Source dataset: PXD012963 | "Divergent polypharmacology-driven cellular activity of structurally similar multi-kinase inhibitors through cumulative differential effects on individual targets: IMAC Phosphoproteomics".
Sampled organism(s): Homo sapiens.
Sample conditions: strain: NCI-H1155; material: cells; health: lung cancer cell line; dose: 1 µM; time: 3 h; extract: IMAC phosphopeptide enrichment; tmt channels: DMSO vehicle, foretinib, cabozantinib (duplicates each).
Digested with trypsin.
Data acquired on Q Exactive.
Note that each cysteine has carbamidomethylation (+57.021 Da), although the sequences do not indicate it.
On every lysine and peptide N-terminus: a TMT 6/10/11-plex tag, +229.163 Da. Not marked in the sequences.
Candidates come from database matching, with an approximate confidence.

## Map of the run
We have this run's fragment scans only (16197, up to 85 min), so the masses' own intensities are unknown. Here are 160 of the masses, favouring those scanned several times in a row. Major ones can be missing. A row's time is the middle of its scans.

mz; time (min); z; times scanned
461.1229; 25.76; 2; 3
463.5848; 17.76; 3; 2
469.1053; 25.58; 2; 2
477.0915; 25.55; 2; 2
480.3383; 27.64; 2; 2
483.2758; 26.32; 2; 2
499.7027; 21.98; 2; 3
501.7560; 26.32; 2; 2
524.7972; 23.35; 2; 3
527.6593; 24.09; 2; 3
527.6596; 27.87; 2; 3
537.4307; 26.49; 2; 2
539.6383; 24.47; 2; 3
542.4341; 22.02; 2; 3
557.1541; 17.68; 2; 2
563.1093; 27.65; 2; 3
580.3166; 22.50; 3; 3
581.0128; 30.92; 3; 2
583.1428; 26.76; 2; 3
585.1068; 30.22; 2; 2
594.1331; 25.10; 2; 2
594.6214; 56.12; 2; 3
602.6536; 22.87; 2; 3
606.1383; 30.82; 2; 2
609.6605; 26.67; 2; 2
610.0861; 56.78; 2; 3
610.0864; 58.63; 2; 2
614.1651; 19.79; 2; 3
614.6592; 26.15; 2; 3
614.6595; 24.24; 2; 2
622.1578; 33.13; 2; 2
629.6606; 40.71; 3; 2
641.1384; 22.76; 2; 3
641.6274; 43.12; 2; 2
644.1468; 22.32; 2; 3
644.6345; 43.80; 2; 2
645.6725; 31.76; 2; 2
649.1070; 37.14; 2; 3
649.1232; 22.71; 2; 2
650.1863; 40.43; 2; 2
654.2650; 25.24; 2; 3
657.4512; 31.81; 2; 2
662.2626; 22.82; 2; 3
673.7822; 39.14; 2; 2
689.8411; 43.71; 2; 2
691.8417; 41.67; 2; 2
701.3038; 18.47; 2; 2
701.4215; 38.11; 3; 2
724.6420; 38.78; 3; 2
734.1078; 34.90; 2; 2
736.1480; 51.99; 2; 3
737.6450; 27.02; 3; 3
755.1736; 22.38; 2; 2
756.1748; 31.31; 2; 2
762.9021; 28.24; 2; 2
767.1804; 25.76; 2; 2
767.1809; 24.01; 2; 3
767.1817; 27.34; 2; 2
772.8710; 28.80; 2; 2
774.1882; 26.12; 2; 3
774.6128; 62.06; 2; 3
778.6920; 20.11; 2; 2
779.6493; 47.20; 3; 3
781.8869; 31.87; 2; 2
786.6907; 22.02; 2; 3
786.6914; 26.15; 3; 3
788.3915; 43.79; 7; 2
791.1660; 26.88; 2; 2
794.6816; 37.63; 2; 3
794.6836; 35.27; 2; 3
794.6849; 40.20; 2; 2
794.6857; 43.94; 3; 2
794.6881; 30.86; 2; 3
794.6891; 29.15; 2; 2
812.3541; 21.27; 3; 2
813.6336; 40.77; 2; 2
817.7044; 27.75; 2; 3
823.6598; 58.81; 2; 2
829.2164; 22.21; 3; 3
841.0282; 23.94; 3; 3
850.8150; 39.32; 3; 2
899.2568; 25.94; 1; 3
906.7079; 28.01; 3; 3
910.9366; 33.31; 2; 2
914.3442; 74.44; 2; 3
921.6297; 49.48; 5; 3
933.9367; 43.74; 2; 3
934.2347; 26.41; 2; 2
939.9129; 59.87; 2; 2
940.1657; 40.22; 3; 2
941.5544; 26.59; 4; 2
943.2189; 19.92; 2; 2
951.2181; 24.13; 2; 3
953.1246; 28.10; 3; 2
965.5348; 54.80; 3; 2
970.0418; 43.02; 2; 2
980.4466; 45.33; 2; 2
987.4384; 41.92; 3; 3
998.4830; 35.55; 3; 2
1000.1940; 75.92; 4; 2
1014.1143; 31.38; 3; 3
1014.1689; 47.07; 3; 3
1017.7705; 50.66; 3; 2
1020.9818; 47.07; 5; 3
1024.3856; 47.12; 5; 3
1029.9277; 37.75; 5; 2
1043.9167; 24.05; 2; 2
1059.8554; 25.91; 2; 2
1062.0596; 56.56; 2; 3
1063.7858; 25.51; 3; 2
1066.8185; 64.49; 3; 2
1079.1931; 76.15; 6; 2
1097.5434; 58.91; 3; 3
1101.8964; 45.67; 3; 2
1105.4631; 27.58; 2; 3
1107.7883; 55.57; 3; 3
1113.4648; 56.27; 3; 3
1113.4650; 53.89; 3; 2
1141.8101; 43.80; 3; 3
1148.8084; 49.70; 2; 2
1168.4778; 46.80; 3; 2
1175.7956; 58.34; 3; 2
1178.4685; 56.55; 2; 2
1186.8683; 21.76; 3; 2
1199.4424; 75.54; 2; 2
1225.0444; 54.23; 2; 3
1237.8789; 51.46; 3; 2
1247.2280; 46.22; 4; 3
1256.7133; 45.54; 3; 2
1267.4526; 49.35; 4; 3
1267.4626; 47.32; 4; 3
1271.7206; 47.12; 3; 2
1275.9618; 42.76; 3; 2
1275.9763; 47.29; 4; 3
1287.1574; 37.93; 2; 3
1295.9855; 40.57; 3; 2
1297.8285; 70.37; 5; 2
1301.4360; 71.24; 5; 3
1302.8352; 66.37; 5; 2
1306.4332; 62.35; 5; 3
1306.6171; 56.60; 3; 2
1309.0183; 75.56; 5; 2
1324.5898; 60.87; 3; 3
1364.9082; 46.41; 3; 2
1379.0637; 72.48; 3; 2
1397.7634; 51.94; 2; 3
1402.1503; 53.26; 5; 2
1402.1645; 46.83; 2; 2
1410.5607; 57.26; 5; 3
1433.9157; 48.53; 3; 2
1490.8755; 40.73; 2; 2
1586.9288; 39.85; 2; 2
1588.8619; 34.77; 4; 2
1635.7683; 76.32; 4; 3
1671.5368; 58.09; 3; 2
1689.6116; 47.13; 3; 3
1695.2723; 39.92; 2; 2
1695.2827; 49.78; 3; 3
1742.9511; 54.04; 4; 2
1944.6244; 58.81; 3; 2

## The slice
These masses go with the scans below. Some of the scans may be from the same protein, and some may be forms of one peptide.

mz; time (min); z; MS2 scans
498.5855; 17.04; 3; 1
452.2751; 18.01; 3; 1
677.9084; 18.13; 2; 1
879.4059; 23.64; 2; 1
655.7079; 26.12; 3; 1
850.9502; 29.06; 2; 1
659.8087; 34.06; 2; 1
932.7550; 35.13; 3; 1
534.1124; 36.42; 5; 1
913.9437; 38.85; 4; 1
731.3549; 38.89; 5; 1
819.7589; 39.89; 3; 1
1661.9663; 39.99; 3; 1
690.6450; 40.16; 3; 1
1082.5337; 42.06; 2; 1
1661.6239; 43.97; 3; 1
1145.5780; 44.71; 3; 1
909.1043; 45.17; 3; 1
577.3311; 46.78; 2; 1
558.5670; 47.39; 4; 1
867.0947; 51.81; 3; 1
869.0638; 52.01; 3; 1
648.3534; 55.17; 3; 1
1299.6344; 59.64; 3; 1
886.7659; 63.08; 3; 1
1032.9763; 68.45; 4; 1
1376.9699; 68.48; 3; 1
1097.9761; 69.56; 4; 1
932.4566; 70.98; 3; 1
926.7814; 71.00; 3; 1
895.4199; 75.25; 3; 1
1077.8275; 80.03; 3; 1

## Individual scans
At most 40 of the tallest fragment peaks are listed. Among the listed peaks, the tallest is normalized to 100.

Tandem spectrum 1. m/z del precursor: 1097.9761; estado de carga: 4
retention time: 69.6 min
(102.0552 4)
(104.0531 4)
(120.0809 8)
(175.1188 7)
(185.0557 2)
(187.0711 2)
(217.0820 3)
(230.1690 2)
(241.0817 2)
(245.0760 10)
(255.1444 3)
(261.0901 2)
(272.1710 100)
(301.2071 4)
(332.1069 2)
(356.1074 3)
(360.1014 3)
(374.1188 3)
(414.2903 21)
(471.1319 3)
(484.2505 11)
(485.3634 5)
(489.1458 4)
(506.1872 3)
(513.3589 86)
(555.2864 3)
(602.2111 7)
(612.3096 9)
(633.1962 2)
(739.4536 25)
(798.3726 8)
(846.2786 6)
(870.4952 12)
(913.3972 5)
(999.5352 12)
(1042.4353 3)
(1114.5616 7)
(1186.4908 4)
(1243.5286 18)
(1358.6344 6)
Peak annotations:
mz,ion
272.17,y2
513.36,b3
739.45,b5
414.29,b2
484.25,y4
245.08,internal ED
612.31,y6
120.08,Imm-F
798.37,y8
175.12,y1
485.36,a3
913.40,y9
301.21,b1
1186.49,y12
102.06,Imm-E
489.15,internal EDED
104.05,Imm-M
356.11,internal EDE-H2O
217.08,internal SE
374.12,internal EDE
506.19,internal NEFD
360.10,internal DED
255.14,y2-NH3
555.29,y5
1042.44,y10
230.17,cleaved tag
332.11,internal DSE
187.07,internal DA
Candidates:
* ALVPEM[Oxidation]EDEDEEDDSEDAINEFDFLGSGEDGEGAPDPR as its M+3 isotope (80%)
* ALVPEM[Oxidation]EDEDEEDDSEDAIN[Deamidated]EFDFLGSGEDGEGAPDPR as its M+2 isotope (10%)
Protein: Striatin-4 (STRN4, Q9NRL3)

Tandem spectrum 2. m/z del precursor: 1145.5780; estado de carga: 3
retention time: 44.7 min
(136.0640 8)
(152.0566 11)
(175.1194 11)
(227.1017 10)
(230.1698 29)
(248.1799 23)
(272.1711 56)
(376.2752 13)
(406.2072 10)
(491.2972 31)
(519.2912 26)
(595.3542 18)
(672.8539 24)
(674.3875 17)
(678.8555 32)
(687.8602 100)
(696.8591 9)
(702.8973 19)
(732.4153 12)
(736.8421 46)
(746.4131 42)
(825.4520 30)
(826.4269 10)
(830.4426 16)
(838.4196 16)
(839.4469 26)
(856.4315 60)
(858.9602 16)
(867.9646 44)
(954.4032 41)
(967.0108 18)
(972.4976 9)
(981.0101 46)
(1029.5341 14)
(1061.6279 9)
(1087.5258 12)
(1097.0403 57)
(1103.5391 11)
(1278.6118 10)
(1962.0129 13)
Peak annotations:
mz,ion
687.86,y14-H3PO4²⁺
856.43,y8-H3PO4
272.17,y2
981.01,b14²⁺
736.84,y14²⁺
867.96,b12²⁺
746.41,b10²⁺
954.40,y8
230.17,cleaved tag
839.45,b11²⁺
519.29,internal PPGPGI
702.90,b9²⁺
595.35,b6²⁺
674.39,b8²⁺
858.96,b12-H2O²⁺
830.44,b11-H2O²⁺
1029.53,b15²⁺
175.12,y1
227.10,internal PE
406.21,internal PPGPG
972.50,b14-NH3²⁺
1061.63,b5
Candidates:
* MKETIQGTGSWGPEPPGPGIPPAYSS[Phospho]PR as its M+2 isotope (80%)
* MKETIQGTGSWGPEPPGPGIPPAYS[Phospho]SPR as its M+2 isotope (10%)
Protein: Sentrin-specific protease 3 (SENP3, Q9H4L4)

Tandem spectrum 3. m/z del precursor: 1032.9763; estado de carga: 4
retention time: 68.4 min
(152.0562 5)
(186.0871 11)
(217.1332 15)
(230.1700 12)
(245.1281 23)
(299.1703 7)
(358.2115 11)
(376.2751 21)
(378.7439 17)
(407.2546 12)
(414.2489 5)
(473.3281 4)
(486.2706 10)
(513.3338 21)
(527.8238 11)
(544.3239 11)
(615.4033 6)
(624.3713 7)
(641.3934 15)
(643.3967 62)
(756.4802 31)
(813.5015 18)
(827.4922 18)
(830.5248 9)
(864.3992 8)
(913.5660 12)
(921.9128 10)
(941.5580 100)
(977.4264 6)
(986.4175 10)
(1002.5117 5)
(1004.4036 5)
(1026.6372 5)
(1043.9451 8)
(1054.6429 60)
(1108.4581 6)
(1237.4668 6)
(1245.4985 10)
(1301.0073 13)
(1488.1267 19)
Peak annotations:
mz,ion
941.56,b8
643.40,b5
1054.64,b9
756.48,b6
245.13,internal PF
376.28,y1
513.33,y2
1488.13,y23-H3PO4²⁺
827.49,y5
813.50,b7
641.39,y3
217.13,internal PF-CO
913.57,a8
230.17,cleaved tag
358.21,internal IPF
544.32,b4
186.09,internal GQ
486.27,internal QIPF
921.91,y14-H3PO4²⁺
1245.50,y19-H3PO4²⁺
1043.95,y16-H3PO4²⁺
864.40,y13-H3PO4²⁺
299.17,internal LGQ
624.37,y3-NH3
615.40,a5
1237.47,y18²⁺
1108.46,y17-H3PO4²⁺
414.25,y5²⁺
Candidates:
* LGGSVLGQIPFLQNCEDEDS[Phospho]DEDDELDSVQHK as its M+2 isotope (85%)
* LGGSVLGQIPFLQN[Deamidated]CEDEDS[Phospho]DEDDELDSVQHK as its M+1 isotope (10%)
Protein: Striatin-4 (STRN4, Q9NRL3)

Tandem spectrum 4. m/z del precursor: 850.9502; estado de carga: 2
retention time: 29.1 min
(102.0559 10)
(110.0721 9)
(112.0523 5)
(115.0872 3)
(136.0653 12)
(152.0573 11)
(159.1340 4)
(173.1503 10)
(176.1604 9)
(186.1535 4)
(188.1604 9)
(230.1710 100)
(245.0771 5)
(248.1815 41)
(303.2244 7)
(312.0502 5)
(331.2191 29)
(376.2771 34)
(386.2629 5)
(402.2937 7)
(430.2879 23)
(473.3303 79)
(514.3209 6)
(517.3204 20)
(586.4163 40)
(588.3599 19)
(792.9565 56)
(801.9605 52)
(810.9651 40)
Peak annotations:
mz,ion
230.17,cleaved tag
473.33,y2
801.96,precursor-H3PO4²⁺
586.42,y3
376.28,y1
331.22,b1
430.29,b2
517.32,b3
588.36,b4
303.22,a1
402.29,a2
Candidates:
* TVSASS[Phospho]TGDLPK (45%)
* TVSAS[Phospho]STGDLPK (40%)
* TVSASST[Phospho]GDLPK (10%)
Protein: SRSF protein kinase 2 (SRPK2, P78362)

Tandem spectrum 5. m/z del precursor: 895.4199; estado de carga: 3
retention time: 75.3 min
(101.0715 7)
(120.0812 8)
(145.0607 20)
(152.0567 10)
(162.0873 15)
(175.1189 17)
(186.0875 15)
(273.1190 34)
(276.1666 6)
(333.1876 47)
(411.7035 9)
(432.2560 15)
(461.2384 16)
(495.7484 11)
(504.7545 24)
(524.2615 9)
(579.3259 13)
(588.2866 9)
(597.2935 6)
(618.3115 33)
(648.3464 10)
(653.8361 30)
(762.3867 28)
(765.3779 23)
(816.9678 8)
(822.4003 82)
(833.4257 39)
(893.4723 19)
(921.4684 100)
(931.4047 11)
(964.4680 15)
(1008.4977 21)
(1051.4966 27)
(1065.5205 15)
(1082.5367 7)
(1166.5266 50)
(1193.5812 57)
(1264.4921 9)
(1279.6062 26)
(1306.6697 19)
Peak annotations:
mz,ion
921.47,b6
822.40,b5
1193.58,b9
1166.53,y11-H3PO4
333.19,y3
833.43,y8-H3PO4
273.12,internal SGQ
618.31,b3
762.39,y7-H3PO4
1051.50,y10-H3PO4
1279.61,y12-H3PO4
765.38,b4
1008.50,b7
145.06,internal SG
893.47,a6
1306.67,b10
175.12,y1
1065.52,b8
186.09,internal GQ
964.47,y9-H3PO4
432.26,y4
579.33,y5
931.40,y8
648.35,y6-H3PO4
1264.49,y11
120.08,Imm-F
101.07,Imm-Q
276.17,y2
Candidates:
* LCDFGVSGQLIDSMANS[Phospho]FVGTR as its M+1 isotope (99%)
Protein: Dual specificity mitogen-activated protein kinase kinase 1 (MAP2K1, Q02750) (or a close relative)

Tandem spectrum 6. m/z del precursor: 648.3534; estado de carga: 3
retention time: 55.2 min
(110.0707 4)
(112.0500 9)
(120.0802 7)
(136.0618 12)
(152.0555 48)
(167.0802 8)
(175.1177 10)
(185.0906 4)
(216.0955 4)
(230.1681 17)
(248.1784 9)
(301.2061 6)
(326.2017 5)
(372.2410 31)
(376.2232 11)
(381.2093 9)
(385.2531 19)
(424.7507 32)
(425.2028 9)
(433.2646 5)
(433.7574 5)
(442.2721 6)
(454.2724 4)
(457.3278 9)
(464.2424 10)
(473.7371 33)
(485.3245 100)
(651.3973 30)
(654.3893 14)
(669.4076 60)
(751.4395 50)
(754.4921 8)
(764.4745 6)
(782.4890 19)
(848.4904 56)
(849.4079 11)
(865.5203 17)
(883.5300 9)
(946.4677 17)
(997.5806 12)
Peak annotations:
mz,ion
485.32,b3
669.41,b5
848.49,y8-H3PO4
751.44,y7-H3PO4
473.74,y8²⁺
424.75,y8-H3PO4²⁺
372.24,b2
651.40,b5-H2O
385.25,y3
782.49,b6
230.17,cleaved tag
865.52,b7-H2O
946.47,y8
654.39,y6-H3PO4
997.58,b8
376.22,y7-H3PO4²⁺
849.41,y7
175.12,y1
457.33,a3
883.53,b7
754.49,a6
167.08,internal PS-H2O
764.47,b6-H2O
301.21,b1
216.10,internal TN
454.27,y4-H3PO4
185.09,internal PS
Candidates:
* AALPSLTNPPSLS[Phospho]PIR (98%)
Protein: Huntingtin (HTT, P42858)

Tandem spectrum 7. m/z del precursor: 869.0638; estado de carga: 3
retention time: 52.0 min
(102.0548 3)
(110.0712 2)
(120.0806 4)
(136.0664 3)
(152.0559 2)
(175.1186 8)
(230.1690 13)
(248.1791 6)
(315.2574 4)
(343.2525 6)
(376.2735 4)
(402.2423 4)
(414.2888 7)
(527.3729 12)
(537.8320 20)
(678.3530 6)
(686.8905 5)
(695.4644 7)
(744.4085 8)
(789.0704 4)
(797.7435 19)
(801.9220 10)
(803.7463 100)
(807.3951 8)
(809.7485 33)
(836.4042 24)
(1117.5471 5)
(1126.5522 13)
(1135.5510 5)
Peak annotations:
mz,ion
836.40,precursor-H3PO4³⁺
537.83,b9-H3PO4²⁺
230.17,cleaved tag
527.37,b3
175.12,y1
807.40,y6
414.29,b2
695.46,b5
343.25,b1
678.35,y5
402.24,y3
315.26,a1
120.08,Imm-F
102.05,Imm-E
Candidates:
* IALPAPRGS[Phospho]GTAS[Phospho]DDEFENLR (70%)
* IALPAPRGS[Phospho]GT[Phospho]ASDDEFENLR (15%)
* none of these (15%)
Protein: E3 ubiquitin-protein ligase HUWE1 (HUWE1, Q7Z6Z7)

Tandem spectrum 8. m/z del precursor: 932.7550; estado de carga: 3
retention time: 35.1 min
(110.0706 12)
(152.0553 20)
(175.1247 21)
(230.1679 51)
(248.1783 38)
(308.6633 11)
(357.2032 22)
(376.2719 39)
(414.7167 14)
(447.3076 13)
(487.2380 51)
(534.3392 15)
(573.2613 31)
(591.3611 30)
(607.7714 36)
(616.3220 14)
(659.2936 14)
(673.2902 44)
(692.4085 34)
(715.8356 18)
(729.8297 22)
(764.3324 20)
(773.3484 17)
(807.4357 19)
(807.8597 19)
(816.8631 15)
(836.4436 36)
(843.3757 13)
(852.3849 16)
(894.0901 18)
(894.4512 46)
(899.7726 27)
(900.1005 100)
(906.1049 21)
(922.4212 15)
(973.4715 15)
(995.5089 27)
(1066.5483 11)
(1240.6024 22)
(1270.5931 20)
Peak annotations:
mz,ion
900.10,precursor-H3PO4³⁺
230.17,cleaved tag
487.24,b6²⁺
673.29,b10-H3PO4²⁺
376.27,y1
607.77,b9-H3PO4²⁺
692.41,y5
573.26,b8²⁺
591.36,y4
995.51,y8
729.83,b11-H3PO4²⁺
1240.60,y11
807.44,y6
773.35,b12-H3PO4²⁺
852.38,b14-H3PO4²⁺
973.47,b6
816.86,b13-H3PO4²⁺
534.34,y3
616.32,b3
447.31,y2
308.66,b3²⁺
1066.55,y9
Candidates:
* RDDIEDGDS[Phospho]MISSATSDTGSAK (99%)
Protein: Protein polybromo-1 (PBRM1, Q86U86)

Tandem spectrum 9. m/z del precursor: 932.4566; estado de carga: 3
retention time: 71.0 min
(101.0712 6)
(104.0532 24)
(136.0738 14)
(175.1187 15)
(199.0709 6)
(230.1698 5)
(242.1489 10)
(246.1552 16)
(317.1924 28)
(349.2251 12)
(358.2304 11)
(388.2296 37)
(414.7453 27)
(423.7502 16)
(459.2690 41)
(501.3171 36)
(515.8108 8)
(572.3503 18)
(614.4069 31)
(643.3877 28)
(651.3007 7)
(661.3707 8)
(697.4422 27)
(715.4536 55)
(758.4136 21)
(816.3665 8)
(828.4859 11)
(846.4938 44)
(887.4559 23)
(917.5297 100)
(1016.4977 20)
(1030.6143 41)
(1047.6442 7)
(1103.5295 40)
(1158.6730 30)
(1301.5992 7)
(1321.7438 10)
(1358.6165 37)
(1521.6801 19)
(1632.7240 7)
Peak annotations:
mz,ion
715.45,b5
1103.53,y11
1358.62,y14-H3PO4
388.23,y4
501.32,b3
614.41,b4
317.19,y3
643.39,y7
697.44,b5-H2O
104.05,Imm-M
887.46,y9
758.41,y8
1016.50,y10
1521.68,y15-H3PO4
572.35,y6
246.16,y2
175.12,y1
136.07,Imm-Y
242.15,internal LQ
651.30,y13-H3PO4²⁺
1301.60,y13-H3PO4
101.07,Imm-Q
230.17,cleaved tag
Candidates:
* LSAITM[Oxidation]ALQYGS[Phospho]ESEEDAALAAAR as its M+2 isotope (95%)
Protein: Protein polybromo-1 (PBRM1, Q86U86)

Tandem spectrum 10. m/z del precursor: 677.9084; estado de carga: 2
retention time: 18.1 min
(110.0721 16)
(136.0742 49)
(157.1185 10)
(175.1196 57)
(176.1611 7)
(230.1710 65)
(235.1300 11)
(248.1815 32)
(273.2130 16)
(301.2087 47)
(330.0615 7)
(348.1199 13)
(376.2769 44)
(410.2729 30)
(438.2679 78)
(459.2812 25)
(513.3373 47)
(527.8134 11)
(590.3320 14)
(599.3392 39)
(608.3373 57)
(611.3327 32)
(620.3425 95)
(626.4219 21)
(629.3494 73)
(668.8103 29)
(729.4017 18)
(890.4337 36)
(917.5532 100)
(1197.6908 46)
Peak annotations:
mz,ion
917.55,y6
438.27,b2
230.17,cleaved tag
513.34,y2
301.21,b1
376.28,y1
410.27,a2
459.28,y6²⁺
626.42,y3
729.40,b5
110.07,Imm-H
273.21,a1
527.81,y7²⁺
Candidates:
* AHPGHLHK (98%)
Protein: Insulin-like growth factor-binding protein-like 1 (IGFBPL1, Q8WX77)

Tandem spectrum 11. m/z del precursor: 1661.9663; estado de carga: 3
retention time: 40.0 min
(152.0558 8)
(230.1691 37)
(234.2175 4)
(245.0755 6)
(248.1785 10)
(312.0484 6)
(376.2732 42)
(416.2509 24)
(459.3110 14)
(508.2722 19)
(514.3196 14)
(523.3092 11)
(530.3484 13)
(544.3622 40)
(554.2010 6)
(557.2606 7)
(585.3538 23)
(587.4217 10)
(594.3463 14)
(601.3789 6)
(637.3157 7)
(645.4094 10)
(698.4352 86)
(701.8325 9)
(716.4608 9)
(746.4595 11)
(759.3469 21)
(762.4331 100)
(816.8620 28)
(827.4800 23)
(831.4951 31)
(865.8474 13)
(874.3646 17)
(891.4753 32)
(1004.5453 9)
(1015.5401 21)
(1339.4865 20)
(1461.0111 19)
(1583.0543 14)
Peak annotations:
mz,ion
762.43,y5
698.44,y5-CH4SO
376.27,y1
230.17,cleaved tag
891.48,y6
831.50,b3
816.86,b10-H3PO4²⁺
416.25,b3²⁺
827.48,y6-CH4SO
759.35,b9-H3PO4²⁺
1015.54,b5-H3PO4
508.27,b5-H3PO4²⁺
874.36,b11-H3PO4²⁺
459.31,y2-CH4SO
594.35,y3
865.85,b10²⁺
530.35,y3-CH4SO
523.31,y2
587.42,b1
1004.55,y7
716.46,b2
701.83,b8-H3PO4²⁺
637.32,b7-H3PO4²⁺
557.26,b5²⁺
601.38,y4-CH4SO
245.08,internal ED
Candidates:
* KEDS[Phospho]DEEEDDDS[Phospho]EEDEEDDEDEDEDEDEIEPAAM[Oxidation]K as its M+1 isotope (90%)
Protein: Nucleolin (NCL, P19338)

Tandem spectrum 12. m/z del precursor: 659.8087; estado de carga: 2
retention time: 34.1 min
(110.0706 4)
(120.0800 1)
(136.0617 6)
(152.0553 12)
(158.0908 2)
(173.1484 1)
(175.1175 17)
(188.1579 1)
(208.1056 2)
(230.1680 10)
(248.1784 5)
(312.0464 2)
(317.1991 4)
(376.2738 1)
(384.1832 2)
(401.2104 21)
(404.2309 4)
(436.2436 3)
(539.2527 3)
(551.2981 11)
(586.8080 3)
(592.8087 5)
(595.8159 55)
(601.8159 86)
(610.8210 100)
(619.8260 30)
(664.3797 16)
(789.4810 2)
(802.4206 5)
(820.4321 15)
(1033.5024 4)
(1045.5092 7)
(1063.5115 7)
Peak annotations:
mz,ion
610.82,precursor-H3PO4²⁺
401.21,y3
175.12,y1
664.38,b4
820.43,b6-H3PO4
551.30,b3
230.17,cleaved tag
404.23,b2
317.20,b1
384.18,y3-NH3
158.09,y1-NH3
120.08,Imm-F
Candidates:
* SSFLSS[Phospho]PER (90%)
* SSFLS[Phospho]SPER (10%)
Protein: C2 domain-containing protein 3 (C2CD3, Q4AC94)

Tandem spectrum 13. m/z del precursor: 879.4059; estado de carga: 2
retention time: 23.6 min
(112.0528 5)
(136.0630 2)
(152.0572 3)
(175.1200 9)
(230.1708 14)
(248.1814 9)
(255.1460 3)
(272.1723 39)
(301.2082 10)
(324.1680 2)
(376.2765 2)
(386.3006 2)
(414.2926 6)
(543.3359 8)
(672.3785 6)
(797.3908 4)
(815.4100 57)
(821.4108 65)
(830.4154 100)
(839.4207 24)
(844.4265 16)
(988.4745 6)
Peak annotations:
mz,ion
815.41,y9-H3PO4
272.17,y2
844.43,b6
230.17,cleaved tag
301.21,b1
175.12,y1
543.34,b3
672.38,b4
988.47,b8
414.29,b2
255.15,y2-NH3
386.30,a2
Candidates:
* ALEEGDGSVSGSS[Phospho]PR as its M+1 isotope (85%)
* ALEEGDGSVS[Phospho]GSSPR as its M+1 isotope (5%)
Protein: Formin-binding protein 4 (FNBP4, Q8N3X1)

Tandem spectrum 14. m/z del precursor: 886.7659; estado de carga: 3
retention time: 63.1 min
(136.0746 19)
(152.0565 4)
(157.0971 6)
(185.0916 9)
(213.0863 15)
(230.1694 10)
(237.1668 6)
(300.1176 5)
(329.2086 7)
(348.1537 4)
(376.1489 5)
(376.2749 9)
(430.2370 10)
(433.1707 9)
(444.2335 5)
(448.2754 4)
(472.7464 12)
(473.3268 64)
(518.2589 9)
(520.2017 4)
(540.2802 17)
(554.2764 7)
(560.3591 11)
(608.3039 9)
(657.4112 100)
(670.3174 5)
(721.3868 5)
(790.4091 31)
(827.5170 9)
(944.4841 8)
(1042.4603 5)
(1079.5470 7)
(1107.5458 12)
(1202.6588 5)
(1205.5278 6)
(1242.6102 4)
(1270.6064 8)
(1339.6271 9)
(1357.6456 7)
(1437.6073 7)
Peak annotations:
mz,ion
657.41,y4
473.33,y2
790.41,b5-H3PO4
136.07,Imm-Y
213.09,internal PD
1107.55,b8-H3PO4
560.36,y3
230.17,cleaved tag
185.09,internal SP
433.17,internal PDYG
827.52,y6
376.27,y1
608.30,b3
1270.61,b9-H3PO4
944.48,b7-H3PO4
1357.65,b10-H3PO4
1437.61,b10-H2O
329.21,y4²⁺
157.10,internal SP-CO
1205.53,b8
237.17,y2²⁺
1202.66,y9
721.39,b4
376.15,internal PDY
300.12,internal SPD
1042.46,b7
348.15,internal YSP
448.28,b2
Candidates:
* FACLS[Phospho]PGYYSPDYGLPSPK as its M+1 isotope (99%)
Protein: Ankyrin repeat domain-containing protein 11 (ANKRD11, Q6UB99)

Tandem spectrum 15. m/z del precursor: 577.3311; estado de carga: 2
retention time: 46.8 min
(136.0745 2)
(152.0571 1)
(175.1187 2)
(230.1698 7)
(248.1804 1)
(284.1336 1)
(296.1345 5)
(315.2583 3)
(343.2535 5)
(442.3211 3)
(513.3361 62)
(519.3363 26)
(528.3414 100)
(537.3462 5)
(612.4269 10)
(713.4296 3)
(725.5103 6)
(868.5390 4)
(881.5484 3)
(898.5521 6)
Peak annotations:
mz,ion
528.34,precursor-H3PO4²⁺
612.43,b4
230.17,cleaved tag
725.51,b5
343.25,b1
713.43,y7-H3PO4
442.32,b2
315.26,a1
175.12,y1
Candidates:
* LVGIISS[Phospho]R (45%)
* LVGIIS[Phospho]SR (40%)
* none of these (15%)
Protein: Inosine-5'-monophosphate dehydrogenase 2 (IMPDH2, P12268)

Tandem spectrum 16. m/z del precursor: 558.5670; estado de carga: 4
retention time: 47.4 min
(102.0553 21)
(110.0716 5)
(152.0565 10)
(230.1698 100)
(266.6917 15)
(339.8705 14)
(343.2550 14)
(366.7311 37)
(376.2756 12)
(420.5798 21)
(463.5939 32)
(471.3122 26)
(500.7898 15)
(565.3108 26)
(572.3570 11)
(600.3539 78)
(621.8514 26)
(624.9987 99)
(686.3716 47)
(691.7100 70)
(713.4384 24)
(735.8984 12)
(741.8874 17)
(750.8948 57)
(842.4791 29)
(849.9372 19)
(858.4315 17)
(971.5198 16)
Peak annotations:
mz,ion
230.17,cleaved tag
600.35,b3
750.89,y10-NH3²⁺
686.37,y9-NH3²⁺
366.73,y4²⁺
463.59,y9³⁺
842.48,b5
621.85,y8-NH3²⁺
471.31,b2
565.31,y7-NH3²⁺
713.44,b4
420.58,y8³⁺
102.06,Imm-E
849.94,b12²⁺
971.52,b6
500.79,y6-NH3²⁺
266.69,y2²⁺
343.26,b1
339.87,y6³⁺
376.28,y1
572.36,a3
Candidates:
* LQEIEELEREAERK as its M+1 isotope (99%)
Protein: SRSF protein kinase 2 (SRPK2, P78362)

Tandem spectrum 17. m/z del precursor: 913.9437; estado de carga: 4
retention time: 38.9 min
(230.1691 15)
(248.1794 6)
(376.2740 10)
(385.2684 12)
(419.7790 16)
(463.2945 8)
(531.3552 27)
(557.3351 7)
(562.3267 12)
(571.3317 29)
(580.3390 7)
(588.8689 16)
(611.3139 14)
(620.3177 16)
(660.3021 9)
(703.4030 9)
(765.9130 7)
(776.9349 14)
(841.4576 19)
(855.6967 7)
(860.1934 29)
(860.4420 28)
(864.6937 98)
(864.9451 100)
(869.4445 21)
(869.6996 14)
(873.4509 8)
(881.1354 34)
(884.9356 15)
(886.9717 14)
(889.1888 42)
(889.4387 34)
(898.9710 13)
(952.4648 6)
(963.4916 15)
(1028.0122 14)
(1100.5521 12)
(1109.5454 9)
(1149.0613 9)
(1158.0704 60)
Peak annotations:
mz,ion
1158.07,y15²⁺
889.19,precursor-H3PO4⁴⁺
889.44,precursor-H3PO4⁴⁺ isotope
531.36,y5²⁺
841.46,y10²⁺
588.87,y6²⁺
620.32,b7-H3PO4²⁺
963.49,y12²⁺
230.17,cleaved tag
776.93,y9²⁺
1028.01,y13²⁺
898.97,y11²⁺
385.27,b3-H3PO4²⁺
376.27,y1
660.30,b7-H2O²⁺
1109.55,y14²⁺
703.40,y8²⁺
1149.06,y15-H2O²⁺
Candidates:
* KLS[Phospho]SSS[Phospho]EPYEEDEFNDDQSIKK as its M+1 isotope (30%)
* KLS[Phospho]SS[Phospho]SEPYEEDEFNDDQSIKK as its M+1 isotope (30%)
* KLS[Phospho]S[Phospho]SSEPYEEDEFNDDQSIKK as its M+1 isotope (25%)
* none of these (15%)
Protein: SWI/SNF-related matrix-associated actin-dependent regulator of chromatin subfamily A containing DEAD/H box 1 (SMARCAD1, Q9H4L7)

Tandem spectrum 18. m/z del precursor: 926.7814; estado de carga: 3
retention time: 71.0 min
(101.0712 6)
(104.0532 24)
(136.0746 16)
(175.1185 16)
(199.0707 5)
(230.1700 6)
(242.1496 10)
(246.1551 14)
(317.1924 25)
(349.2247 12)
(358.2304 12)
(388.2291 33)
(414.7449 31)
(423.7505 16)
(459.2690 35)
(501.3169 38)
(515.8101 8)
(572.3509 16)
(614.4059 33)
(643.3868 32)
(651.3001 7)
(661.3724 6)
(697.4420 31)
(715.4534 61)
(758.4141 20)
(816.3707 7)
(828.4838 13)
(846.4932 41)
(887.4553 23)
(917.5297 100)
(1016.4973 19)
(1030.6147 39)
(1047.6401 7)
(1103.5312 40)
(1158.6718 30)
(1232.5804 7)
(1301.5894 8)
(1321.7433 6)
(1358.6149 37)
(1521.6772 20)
Peak annotations:
mz,ion
917.53,b7
715.45,b5
846.49,b6
1103.53,y11
1030.61,b8
501.32,b3
1358.61,y14-H3PO4
388.23,y4
614.41,b4
643.39,y7
697.44,b5-H2O
1158.67,b9
317.19,y3
104.05,Imm-M
887.46,y9
1521.68,y15-H3PO4
758.41,y8
1016.50,y10
572.35,y6
175.12,y1
136.07,Imm-Y
246.16,y2
828.48,b6-H2O
242.15,internal LQ
1301.59,y13-H3PO4
651.30,y13-H3PO4²⁺
1232.58,y12
101.07,Imm-Q
1321.74,b10
230.17,cleaved tag
Candidates:
* LSAITMALQYGS[Phospho]ESEEDAALAAAR as its M+1 isotope (98%)
Protein: Protein polybromo-1 (PBRM1, Q86U86)

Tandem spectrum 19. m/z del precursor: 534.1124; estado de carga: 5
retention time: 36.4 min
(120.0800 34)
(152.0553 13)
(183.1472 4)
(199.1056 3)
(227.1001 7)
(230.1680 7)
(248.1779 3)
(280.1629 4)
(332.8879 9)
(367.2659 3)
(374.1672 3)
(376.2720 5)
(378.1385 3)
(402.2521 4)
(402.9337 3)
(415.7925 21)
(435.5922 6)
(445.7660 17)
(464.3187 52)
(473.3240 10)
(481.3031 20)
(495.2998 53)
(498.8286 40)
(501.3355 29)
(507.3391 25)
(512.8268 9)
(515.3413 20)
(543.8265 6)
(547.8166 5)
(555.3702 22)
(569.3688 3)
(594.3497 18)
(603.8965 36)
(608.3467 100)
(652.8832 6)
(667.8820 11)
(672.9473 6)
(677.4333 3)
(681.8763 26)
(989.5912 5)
Peak annotations:
mz,ion
608.35,b7²⁺
495.30,b5²⁺
464.32,y4²⁺
498.83,y5-H3PO4²⁺
603.90,y7-H3PO4²⁺
120.08,Imm-F
681.88,b8²⁺
555.37,y6-H3PO4²⁺
415.79,y3²⁺
445.77,b4²⁺
230.17,cleaved tag
227.10,internal PE
652.88,y7²⁺
435.59,y7³⁺
543.83,b6²⁺
376.27,y1
989.59,b5
547.82,y5²⁺
402.25,b3²⁺
378.14,internal PLS[Phospho]
677.43,y8-H3PO4²⁺
367.27,y2²⁺
199.11,internal PE-CO
374.17,internal PEF
Candidates:
* SKESVPEFPLS[Phospho]PPKK (99%)
Protein: Stathmin (STMN1, P16949)

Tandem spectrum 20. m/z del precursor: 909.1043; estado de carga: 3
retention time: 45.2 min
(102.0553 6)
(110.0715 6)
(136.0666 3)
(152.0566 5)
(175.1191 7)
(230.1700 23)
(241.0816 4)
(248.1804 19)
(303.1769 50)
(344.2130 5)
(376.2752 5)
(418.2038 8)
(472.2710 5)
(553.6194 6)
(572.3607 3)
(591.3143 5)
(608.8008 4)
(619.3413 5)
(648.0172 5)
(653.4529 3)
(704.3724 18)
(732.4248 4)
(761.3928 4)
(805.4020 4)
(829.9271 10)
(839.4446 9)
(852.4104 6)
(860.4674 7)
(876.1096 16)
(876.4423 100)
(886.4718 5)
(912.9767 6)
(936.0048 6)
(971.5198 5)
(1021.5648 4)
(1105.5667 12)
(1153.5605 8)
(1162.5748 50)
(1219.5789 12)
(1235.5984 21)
Peak annotations:
mz,ion
876.44,precursor-H3PO4³⁺ isotope
1162.57,b16-H3PO4²⁺
303.18,y2
230.17,cleaved tag
704.37,y10-H3PO4²⁺
876.11,precursor-H3PO4³⁺
1219.58,b8
839.44,b10²⁺
418.20,y3
175.12,y1
912.98,b11²⁺
102.06,Imm-E
472.27,b2
619.34,b3
344.21,b1
732.42,b4
Candidates:
* NQFLENEDTKFSLS[Phospho]DDQR as its M+1 isotope (60%)
* NQFLENEDTKFS[Phospho]LSDDQR as its M+1 isotope (40%)
Protein: Ankyrin repeat domain-containing protein 11 (ANKRD11, Q6UB99)

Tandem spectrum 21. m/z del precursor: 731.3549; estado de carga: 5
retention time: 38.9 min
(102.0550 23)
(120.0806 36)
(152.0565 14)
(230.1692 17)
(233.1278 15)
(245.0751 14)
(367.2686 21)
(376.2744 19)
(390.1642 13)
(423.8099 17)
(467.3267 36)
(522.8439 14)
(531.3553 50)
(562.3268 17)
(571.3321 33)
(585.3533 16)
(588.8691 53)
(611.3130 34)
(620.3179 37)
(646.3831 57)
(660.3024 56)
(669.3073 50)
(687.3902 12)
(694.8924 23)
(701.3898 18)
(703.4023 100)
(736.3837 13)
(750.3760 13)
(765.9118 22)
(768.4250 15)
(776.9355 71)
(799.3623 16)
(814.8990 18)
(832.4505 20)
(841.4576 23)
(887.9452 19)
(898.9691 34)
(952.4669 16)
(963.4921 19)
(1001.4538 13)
Peak annotations:
mz,ion
703.40,y8²⁺
776.94,y9²⁺
646.38,y7²⁺
660.30,b7-H2O²⁺
588.87,y6²⁺
531.36,y5²⁺
669.31,b7²⁺
620.32,b7-H3PO4²⁺
120.08,Imm-F
467.33,y4²⁺
898.97,y11²⁺
694.89,y8-NH3²⁺
841.46,y10²⁺
102.06,Imm-E
367.27,y2²⁺
832.45,y10-H2O²⁺
963.49,y12²⁺
376.27,y1
814.90,b10-H3PO4²⁺
423.81,y3²⁺
230.17,cleaved tag
799.36,b9²⁺
768.43,y9-NH3²⁺
522.84,y5-NH3²⁺
245.08,internal ED
1001.45,b13-H3PO4²⁺
750.38,b9-H3PO4²⁺
390.16,internal EPY
Candidates:
* KLSS[Phospho]SS[Phospho]EPYEEDEFNDDQSIKK as its M+1 isotope (20%)
* KLS[Phospho]SSS[Phospho]EPYEEDEFNDDQSIKK as its M+1 isotope (20%)
* KLSS[Phospho]S[Phospho]SEPYEEDEFNDDQSIKK as its M+1 isotope (15%)
* KLS[Phospho]SS[Phospho]SEPYEEDEFNDDQSIKK as its M+1 isotope (15%)
* none of these (30%)
Protein: SWI/SNF-related matrix-associated actin-dependent regulator of chromatin subfamily A containing DEAD/H box 1 (SMARCAD1, Q9H4L7), if the peptide is right

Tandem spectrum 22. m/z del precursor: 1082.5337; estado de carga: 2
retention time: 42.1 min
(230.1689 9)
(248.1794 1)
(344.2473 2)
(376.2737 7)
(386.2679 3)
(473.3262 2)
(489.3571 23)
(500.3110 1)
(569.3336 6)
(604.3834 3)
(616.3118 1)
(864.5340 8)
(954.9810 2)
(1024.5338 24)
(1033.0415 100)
Peak annotations:
mz,ion
489.36,y2
230.17,cleaved tag
864.53,y5
376.27,y1
569.33,b3-H3PO4
604.38,y3
386.27,b1
500.31,b2
Candidates:
* RNS[Phospho]SEASSGDFLDLK (60%)
* RNSS[Phospho]EASSGDFLDLK (15%)
* RNSSEAS[Phospho]SGDFLDLK (15%)
* RNSSEASS[Phospho]GDFLDLK (10%)
Protein: Jupiter microtubule associated homolog 1 (JPT1, Q9UK76)

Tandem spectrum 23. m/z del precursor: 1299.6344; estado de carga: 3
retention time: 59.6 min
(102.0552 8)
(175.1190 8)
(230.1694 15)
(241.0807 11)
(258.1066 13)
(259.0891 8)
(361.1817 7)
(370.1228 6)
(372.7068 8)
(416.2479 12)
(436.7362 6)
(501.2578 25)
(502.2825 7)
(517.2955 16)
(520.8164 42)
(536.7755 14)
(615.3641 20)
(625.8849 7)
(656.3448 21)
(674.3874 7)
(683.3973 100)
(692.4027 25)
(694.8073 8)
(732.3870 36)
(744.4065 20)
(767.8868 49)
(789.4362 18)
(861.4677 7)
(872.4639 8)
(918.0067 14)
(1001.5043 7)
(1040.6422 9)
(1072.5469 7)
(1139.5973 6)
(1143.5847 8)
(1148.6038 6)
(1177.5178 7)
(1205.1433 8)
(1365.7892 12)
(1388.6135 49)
Peak annotations:
mz,ion
683.40,b8-H3PO4²⁺
1388.61,y14
520.82,b5-H3PO4²⁺
732.39,b8²⁺
789.44,b10-H3PO4²⁺
517.30,b2
230.17,cleaved tag
918.01,b13-H3PO4²⁺
1365.79,b8-H3PO4
416.25,b1
694.81,y14²⁺
102.06,Imm-E
175.12,y1
1205.14,b18-H3PO4²⁺
361.18,y3
625.88,b7-H3PO4²⁺
1177.52,y12
861.47,b12-H3PO4²⁺
1148.60,b17-H3PO4²⁺
Candidates:
* WTPKS[Phospho]PLDPDSGLLSCTLPNGFGGQSGPEGER as its M+2 isotope (90%)
Protein: Sentrin-specific protease 3 (SENP3, Q9H4L4)

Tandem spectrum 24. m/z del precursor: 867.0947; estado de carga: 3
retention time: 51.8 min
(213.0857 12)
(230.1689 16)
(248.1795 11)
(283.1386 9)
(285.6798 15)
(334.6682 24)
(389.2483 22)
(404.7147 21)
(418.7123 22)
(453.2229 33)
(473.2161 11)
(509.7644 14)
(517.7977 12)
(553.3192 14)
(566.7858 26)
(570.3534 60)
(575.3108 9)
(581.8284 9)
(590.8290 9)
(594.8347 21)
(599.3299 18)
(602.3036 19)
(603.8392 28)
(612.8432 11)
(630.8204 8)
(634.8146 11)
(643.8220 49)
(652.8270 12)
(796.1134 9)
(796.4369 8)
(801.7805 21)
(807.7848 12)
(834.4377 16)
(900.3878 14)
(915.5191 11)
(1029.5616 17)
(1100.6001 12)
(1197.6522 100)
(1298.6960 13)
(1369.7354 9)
Peak annotations:
mz,ion
1197.65,y11
570.35,b3-H3PO4
453.22,b6-H3PO4²⁺
566.79,b8-H3PO4²⁺
334.67,b3²⁺
418.71,b5²⁺
389.25,y3
602.30,b9-H3PO4²⁺
599.33,y11²⁺
1029.56,y9
834.44,precursor-H3PO4³⁺
230.17,cleaved tag
285.68,b3-H3PO4²⁺
509.76,b7-H3PO4²⁺
1298.70,y12
652.83,b10-H3PO4²⁺
1100.60,y10
915.52,y8
283.14,internal PAN
1369.74,y13
575.31,y5
Candidates:
* TRT[Phospho]PAS[Phospho]INATPANINLADLTR (70%)
* T[Phospho]RTPAS[Phospho]INATPANINLADLTR (25%)
Protein: Transcription elongation factor SPT6 (SUPT6H, Q7KZ85)

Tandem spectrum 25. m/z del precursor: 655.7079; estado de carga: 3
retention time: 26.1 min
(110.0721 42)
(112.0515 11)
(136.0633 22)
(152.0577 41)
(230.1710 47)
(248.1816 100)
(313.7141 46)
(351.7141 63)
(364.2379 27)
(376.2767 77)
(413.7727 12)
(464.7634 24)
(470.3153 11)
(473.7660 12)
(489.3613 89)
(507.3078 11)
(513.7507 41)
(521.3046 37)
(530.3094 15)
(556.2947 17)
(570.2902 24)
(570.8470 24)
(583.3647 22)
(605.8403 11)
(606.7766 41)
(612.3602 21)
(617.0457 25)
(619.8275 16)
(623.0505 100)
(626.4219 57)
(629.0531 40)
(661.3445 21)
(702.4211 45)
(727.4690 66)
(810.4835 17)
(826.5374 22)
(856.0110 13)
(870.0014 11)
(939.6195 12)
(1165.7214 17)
Peak annotations:
mz,ion
489.36,y2
376.28,y1
727.47,y4
626.42,y3
230.17,cleaved tag
313.71,y3²⁺
110.07,Imm-H
521.30,b3
364.24,y4²⁺
826.54,y5
413.77,y5²⁺
Candidates:
* GHPERVFSVTHIK (90%)
Protein: Synaptic vesicle glycoprotein 2A (SV2A, Q7L0J3)

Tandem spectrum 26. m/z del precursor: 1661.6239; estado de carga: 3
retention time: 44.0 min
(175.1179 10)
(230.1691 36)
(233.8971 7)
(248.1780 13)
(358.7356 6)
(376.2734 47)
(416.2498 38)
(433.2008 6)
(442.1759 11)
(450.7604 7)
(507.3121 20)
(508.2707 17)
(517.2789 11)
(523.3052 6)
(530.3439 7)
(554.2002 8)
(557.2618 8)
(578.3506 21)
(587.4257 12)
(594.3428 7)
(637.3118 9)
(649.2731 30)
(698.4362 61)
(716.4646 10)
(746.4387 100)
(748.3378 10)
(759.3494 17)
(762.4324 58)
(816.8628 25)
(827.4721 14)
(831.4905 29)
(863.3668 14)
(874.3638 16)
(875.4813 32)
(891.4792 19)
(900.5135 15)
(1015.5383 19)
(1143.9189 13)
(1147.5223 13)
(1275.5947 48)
Peak annotations:
mz,ion
698.44,y5-CH4SO
762.43,y5
376.27,y1
416.25,b3²⁺
230.17,cleaved tag
831.49,b3
816.86,b10-H3PO4²⁺
1015.54,b5-H3PO4
891.48,y6
759.35,b9-H3PO4²⁺
508.27,b5-H3PO4²⁺
900.51,b4-H3PO4
827.47,y6-CH4SO
587.43,b1
716.46,b2
637.31,b7-H3PO4²⁺
557.26,b5²⁺
450.76,b4-H3PO4²⁺
530.34,y3-CH4SO
594.34,y3
358.74,b2²⁺
523.31,y2
Candidates:
* KEDS[Phospho]DEEEDDDS[Phospho]EEDEEDDEDEDEDEDEIEPAAM[Oxidation]K (90%)
Protein: Nucleolin (NCL, P19338)

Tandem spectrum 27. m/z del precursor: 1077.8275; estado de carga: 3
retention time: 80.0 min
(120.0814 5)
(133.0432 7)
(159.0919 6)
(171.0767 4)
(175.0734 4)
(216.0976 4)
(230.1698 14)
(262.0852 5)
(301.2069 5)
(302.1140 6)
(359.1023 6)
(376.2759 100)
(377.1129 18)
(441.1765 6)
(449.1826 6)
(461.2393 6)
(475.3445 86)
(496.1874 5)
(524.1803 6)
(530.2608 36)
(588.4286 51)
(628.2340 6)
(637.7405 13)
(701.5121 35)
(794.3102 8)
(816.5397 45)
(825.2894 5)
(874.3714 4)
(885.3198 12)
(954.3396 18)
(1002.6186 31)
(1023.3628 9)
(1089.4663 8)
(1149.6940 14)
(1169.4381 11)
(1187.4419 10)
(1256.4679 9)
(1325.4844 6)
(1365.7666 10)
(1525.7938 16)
Peak annotations:
mz,ion
376.28,y1
475.34,y2
588.43,y3
816.54,y5
530.26,b3-H3PO4
701.51,y4
1002.62,y6
377.11,internal CTD
954.34,b6-H2O
1525.79,y10
1149.69,y7
230.17,cleaved tag
885.32,b5
1169.44,b8-H2O
1365.77,y9
1187.44,b8
1256.47,b9-H2O
1089.47,b8-H3PO4
133.04,Imm-C(cam)
302.11,internal WD
461.24,b2
628.23,b3
159.09,Imm-W
449.18,internal DFW
524.18,internal CTDF
359.10,internal CTD-H2O
120.08,Imm-F
301.21,b1
262.09,internal CT
216.10,internal SQ
175.07,internal SS
874.37,b6-H3PO4
Candidates:
* ACS[Phospho]PCSSQSSSSGICTDFWDLLVK as its M+1 isotope (99%)
Protein: E3 ubiquitin-protein ligase HUWE1 (HUWE1, Q7Z6Z7)

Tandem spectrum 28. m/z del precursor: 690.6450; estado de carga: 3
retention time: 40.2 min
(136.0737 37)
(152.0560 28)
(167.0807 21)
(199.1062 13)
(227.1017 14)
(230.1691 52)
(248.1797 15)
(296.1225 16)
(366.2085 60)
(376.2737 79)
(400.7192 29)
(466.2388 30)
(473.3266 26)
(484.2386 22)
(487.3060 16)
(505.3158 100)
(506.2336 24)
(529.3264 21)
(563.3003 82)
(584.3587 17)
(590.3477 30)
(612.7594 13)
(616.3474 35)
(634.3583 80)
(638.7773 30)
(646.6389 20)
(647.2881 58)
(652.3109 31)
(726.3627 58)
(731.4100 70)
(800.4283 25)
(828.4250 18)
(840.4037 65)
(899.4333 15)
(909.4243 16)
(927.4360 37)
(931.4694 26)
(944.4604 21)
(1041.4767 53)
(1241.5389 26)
Peak annotations:
mz,ion
505.32,y2
563.30,b3
634.36,y3
376.27,y1
731.41,y4
840.40,b5
366.21,y4²⁺
726.36,b4
1041.48,b7
230.17,cleaved tag
136.07,Imm-Y
927.44,b6
616.35,y3-H2O
466.24,y6-H3PO4²⁺
400.72,y5-H3PO4²⁺
931.47,y6-H3PO4
1241.54,b9-H3PO4
800.43,y5-H3PO4
909.42,b6-H2O
487.31,y2-H2O
227.10,internal PE
199.11,internal PE-CO
Candidates:
* FGEYNSNMS[Phospho]PEEK (99%)
Protein: Nucleolar protein 14 (NOP14, P78316)

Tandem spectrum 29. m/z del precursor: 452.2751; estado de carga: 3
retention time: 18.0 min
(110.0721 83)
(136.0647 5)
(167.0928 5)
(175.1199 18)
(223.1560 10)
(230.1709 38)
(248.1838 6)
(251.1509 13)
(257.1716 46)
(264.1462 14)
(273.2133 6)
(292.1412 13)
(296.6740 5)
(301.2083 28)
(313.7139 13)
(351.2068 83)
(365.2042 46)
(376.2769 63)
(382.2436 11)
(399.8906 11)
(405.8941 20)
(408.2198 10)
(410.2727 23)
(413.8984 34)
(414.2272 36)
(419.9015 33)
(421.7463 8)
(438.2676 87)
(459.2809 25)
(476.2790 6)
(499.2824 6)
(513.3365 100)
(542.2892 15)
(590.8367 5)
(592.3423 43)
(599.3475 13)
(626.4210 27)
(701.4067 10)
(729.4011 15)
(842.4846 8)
The same neutral mass as scan 10, at another charge and at about the same time. The peaks in common include scan 10's b1, b2, b5, y1, y2, y3 and y6²⁺.
Peak annotations:
mz,ion
513.34,y2
438.27,b2
110.07,Imm-H
376.28,y1
257.17,y2²⁺
365.20,b5²⁺
592.34,b4
230.17,cleaved tag
301.21,b1
626.42,y3
459.28,y6²⁺
410.27,a2
729.40,b5
292.14,internal HPG
313.71,y3²⁺
251.15,internal HL
382.24,y4²⁺
223.16,internal HL-CO
701.41,a5
421.75,b6²⁺
842.48,b6
273.21,a1
296.67,b4²⁺
Candidates:
* AHPGHLHK (99%)
Protein: Insulin-like growth factor-binding protein-like 1 (IGFBPL1, Q8WX77)

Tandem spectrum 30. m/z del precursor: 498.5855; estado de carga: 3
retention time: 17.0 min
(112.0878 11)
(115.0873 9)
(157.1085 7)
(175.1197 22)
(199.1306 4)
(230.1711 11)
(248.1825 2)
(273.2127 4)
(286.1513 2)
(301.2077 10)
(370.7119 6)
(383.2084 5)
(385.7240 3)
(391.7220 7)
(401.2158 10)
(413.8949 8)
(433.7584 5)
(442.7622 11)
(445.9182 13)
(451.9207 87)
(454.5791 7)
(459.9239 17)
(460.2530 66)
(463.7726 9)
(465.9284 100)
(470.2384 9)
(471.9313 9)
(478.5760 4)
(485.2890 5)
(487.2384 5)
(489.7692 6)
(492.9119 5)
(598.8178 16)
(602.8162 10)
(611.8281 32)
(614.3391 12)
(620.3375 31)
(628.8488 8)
Peak annotations:
mz,ion
465.93,precursor-H3PO4³⁺
175.12,y1
614.34,b4
230.17,cleaved tag
112.09,Imm-R-NH3
401.22,y3
301.21,b1
470.24,y4-H3PO4
463.77,b6²⁺
157.11,y1-H2O
391.72,y6-H3PO4²⁺
492.91,precursor-NH3³⁺
383.21,y3-H2O
485.29,b3
273.21,a1
385.72,b5²⁺
286.15,y2-H2O
Candidates:
* APSERRS[Phospho]PER (99%)
Protein: Ribonuclease 3 (DROSHA, Q9NRR4)

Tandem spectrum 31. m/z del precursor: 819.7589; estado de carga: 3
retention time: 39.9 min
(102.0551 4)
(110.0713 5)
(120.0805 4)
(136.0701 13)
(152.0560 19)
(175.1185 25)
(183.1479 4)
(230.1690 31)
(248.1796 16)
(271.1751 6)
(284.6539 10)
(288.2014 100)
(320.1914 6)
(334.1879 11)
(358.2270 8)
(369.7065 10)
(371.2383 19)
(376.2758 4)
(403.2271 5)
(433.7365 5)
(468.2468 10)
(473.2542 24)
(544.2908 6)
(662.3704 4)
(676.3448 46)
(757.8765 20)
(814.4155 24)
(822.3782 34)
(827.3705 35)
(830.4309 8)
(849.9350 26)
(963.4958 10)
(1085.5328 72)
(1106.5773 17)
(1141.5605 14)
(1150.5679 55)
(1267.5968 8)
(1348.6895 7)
Peak annotations:
mz,ion
288.20,y2
1085.53,b15²⁺
676.34,b8²⁺
822.38,b5
230.17,cleaved tag
849.94,b11²⁺
175.12,y1
814.42,b10²⁺
473.25,b2
757.88,b9²⁺
1106.58,y9
963.50,b13²⁺
830.43,y7
358.23,b1
544.29,b3
271.18,y2-NH3
403.23,y3
102.06,Imm-E
Candidates:
* QDAYDGKDYIALNEDLR (99%)
Protein: HLA class I histocompatibility antigen, A alpha chain (HLA-A, P04439)

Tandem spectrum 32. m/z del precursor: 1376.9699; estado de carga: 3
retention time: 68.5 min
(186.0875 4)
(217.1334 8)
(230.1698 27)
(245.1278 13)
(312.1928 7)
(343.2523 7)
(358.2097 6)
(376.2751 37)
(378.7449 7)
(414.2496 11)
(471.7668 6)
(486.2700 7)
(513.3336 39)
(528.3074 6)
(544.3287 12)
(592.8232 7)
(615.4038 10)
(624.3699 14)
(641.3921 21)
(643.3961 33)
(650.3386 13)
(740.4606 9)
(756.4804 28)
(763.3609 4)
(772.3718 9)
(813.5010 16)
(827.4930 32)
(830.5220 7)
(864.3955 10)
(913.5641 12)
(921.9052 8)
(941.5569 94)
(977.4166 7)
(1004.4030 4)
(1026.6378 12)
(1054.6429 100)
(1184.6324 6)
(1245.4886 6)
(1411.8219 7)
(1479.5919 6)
Peak annotations:
mz,ion
1054.64,b9
941.56,b8
513.33,y2
376.28,y1
643.40,b5
827.49,y5
756.48,b6
230.17,cleaved tag
641.39,y3
813.50,b7
624.37,y3-NH3
245.13,internal PF
650.34,y9²⁺
544.33,b4
913.56,a8
414.25,y5²⁺
615.40,a5
864.40,y13-H3PO4²⁺
772.37,y11²⁺
740.46,y4
921.91,y14-H3PO4²⁺
217.13,internal PF-CO
592.82,y8²⁺
343.25,b1
486.27,internal QIPF
1479.59,y22-H2O²⁺
528.31,y7²⁺
358.21,internal IPF
471.77,y6²⁺
186.09,internal GQ
Candidates:
* LGGSVLGQIPFLQNCEDEDS[Phospho]DEDDELDSVQHK as its M+2 isotope (85%)
* LGGSVLGQIPFLQN[Deamidated]CEDEDS[Phospho]DEDDELDSVQHK as its M+1 isotope (10%)
Protein: Striatin-4 (STRN4, Q9NRL3)

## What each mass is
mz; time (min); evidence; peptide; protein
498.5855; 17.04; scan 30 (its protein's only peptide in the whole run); APSERRS[Phospho]PER; DROSHA (rests on one peptide)
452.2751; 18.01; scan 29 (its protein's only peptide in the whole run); AHPGHLHK; IGFBPL1 (rests on one peptide)
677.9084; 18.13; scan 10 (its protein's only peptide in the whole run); AHPGHLHK; IGFBPL1 (rests on one peptide)
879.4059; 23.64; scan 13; ALEEGDGSVSGSS[Phospho]PR as its M+1 isotope (site uncertain); FNBP4
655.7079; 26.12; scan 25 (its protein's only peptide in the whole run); GHPERVFSVTHIK; SV2A (rests on one peptide)
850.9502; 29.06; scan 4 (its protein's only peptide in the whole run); TVSASS[Phospho]TGDLPK (site uncertain); SRPK2 (rests on one peptide)
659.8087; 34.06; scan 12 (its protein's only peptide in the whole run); SSFLSS[Phospho]PER (site uncertain); C2CD3 (rests on one peptide)
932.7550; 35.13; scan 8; RDDIEDGDS[Phospho]MISSATSDTGSAK; PBRM1
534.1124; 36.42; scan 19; SKESVPEFPLS[Phospho]PPKK; STMN1
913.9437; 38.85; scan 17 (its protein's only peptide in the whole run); KLS[Phospho]SSS[Phospho]EPYEEDEFNDDQSIKK as its M+1 isotope (site uncertain); SMARCAD1 (rests on one peptide)
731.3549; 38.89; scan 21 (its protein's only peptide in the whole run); KLSS[Phospho]SS[Phospho]EPYEEDEFNDDQSIKK as its M+1 isotope (only a guess); SMARCAD1, if the peptide is right (rests on one peptide)
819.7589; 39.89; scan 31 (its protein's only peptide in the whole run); QDAYDGKDYIALNEDLR; HLA-A (rests on one peptide)
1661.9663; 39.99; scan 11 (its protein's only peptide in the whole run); KEDS[Phospho]DEEEDDDS[Phospho]EEDEEDDEDEDEDEDEIEPAAM[Oxidation]K as its M+1 isotope; NCL (rests on one peptide)
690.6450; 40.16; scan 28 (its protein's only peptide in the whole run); FGEYNSNMS[Phospho]PEEK; NOP14 (rests on one peptide)
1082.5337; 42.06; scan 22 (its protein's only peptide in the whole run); RNS[Phospho]SEASSGDFLDLK (site uncertain); JPT1 (rests on one peptide)
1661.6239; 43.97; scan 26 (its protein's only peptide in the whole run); KEDS[Phospho]DEEEDDDS[Phospho]EEDEEDDEDEDEDEDEIEPAAM[Oxidation]K; NCL (rests on one peptide)
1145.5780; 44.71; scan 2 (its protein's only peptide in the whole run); MKETIQGTGSWGPEPPGPGIPPAYSS[Phospho]PR as its M+2 isotope (site uncertain); SENP3 (rests on one peptide)
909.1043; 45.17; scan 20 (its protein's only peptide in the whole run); NQFLENEDTKFSLS[Phospho]DDQR as its M+1 isotope (site uncertain); ANKRD11 (rests on one peptide)
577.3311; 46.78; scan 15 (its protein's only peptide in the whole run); LVGIISS[Phospho]R (site uncertain); IMPDH2 (rests on one peptide)
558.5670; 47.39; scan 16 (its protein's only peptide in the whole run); LQEIEELEREAERK as its M+1 isotope; SRPK2 (rests on one peptide)
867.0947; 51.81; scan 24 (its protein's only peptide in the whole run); TRT[Phospho]PAS[Phospho]INATPANINLADLTR (site uncertain); SUPT6H (rests on one peptide)
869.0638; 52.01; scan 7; IALPAPRGS[Phospho]GTAS[Phospho]DDEFENLR (site uncertain); HUWE1
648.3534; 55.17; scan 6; AALPSLTNPPSLS[Phospho]PIR; HTT
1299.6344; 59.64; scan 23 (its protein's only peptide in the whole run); WTPKS[Phospho]PLDPDSGLLSCTLPNGFGGQSGPEGER as its M+2 isotope; SENP3 (rests on one peptide)
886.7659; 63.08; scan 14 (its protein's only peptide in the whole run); FACLS[Phospho]PGYYSPDYGLPSPK as its M+1 isotope; ANKRD11 (rests on one peptide)
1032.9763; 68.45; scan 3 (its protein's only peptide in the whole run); LGGSVLGQIPFLQNCEDEDS[Phospho]DEDDELDSVQHK as its M+2 isotope; STRN4 (rests on one peptide)
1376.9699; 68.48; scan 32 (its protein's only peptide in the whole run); LGGSVLGQIPFLQNCEDEDS[Phospho]DEDDELDSVQHK as its M+2 isotope; STRN4 (rests on one peptide)
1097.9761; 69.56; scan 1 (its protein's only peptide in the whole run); ALVPEM[Oxidation]EDEDEEDDSEDAINEFDFLGSGEDGEGAPDPR as its M+3 isotope (uncertain); STRN4 (rests on one peptide)
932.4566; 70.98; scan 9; LSAITM[Oxidation]ALQYGS[Phospho]ESEEDAALAAAR as its M+2 isotope; PBRM1
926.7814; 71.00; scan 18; LSAITMALQYGS[Phospho]ESEEDAALAAAR as its M+1 isotope; PBRM1
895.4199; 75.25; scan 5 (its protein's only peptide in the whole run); LCDFGVSGQLIDSMANS[Phospho]FVGTR as its M+1 isotope; MAP2K1 (or a close relative) (rests on one peptide)
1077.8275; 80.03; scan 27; ACS[Phospho]PCSSQSSSSGICTDFWDLLVK as its M+1 isotope; HUWE1

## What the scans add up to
- Scans 1, 3 and 32: 2 peptides of Striatin-4 (STRN4, Q9NRL3). These scans cover residues 257-288 and 298-335 of its 753 residues.
- Scans 2 and 23: 2 peptides of Sentrin-specific protease 3 (SENP3, Q9H4L4). These scans cover residues 1-28 and 228-259 of its 574 residues.
- Scans 4 and 16: 2 peptides of SRSF protein kinase 2 (SRPK2, P78362). These scans cover residues 287-300 and 492-503 of its 688 residues.
- Scans 7 and 27: 2 peptides of E3 ubiquitin-protein ligase HUWE1 (HUWE1, Q7Z6Z7). These scans cover residues 1895-1915 and 3371-3394 of its 4374 residues.
- Scans 8, 9 and 18: 2 peptides of Protein polybromo-1 (PBRM1, Q86U86). These scans cover residues 342-365 and 490-511 of its 1689 residues.
- Scans 14 and 20: 2 peptides of Ankyrin repeat domain-containing protein 11 (ANKRD11, Q6UB99). These scans cover residues 821-838 and 1843-1861 of its 2663 residues.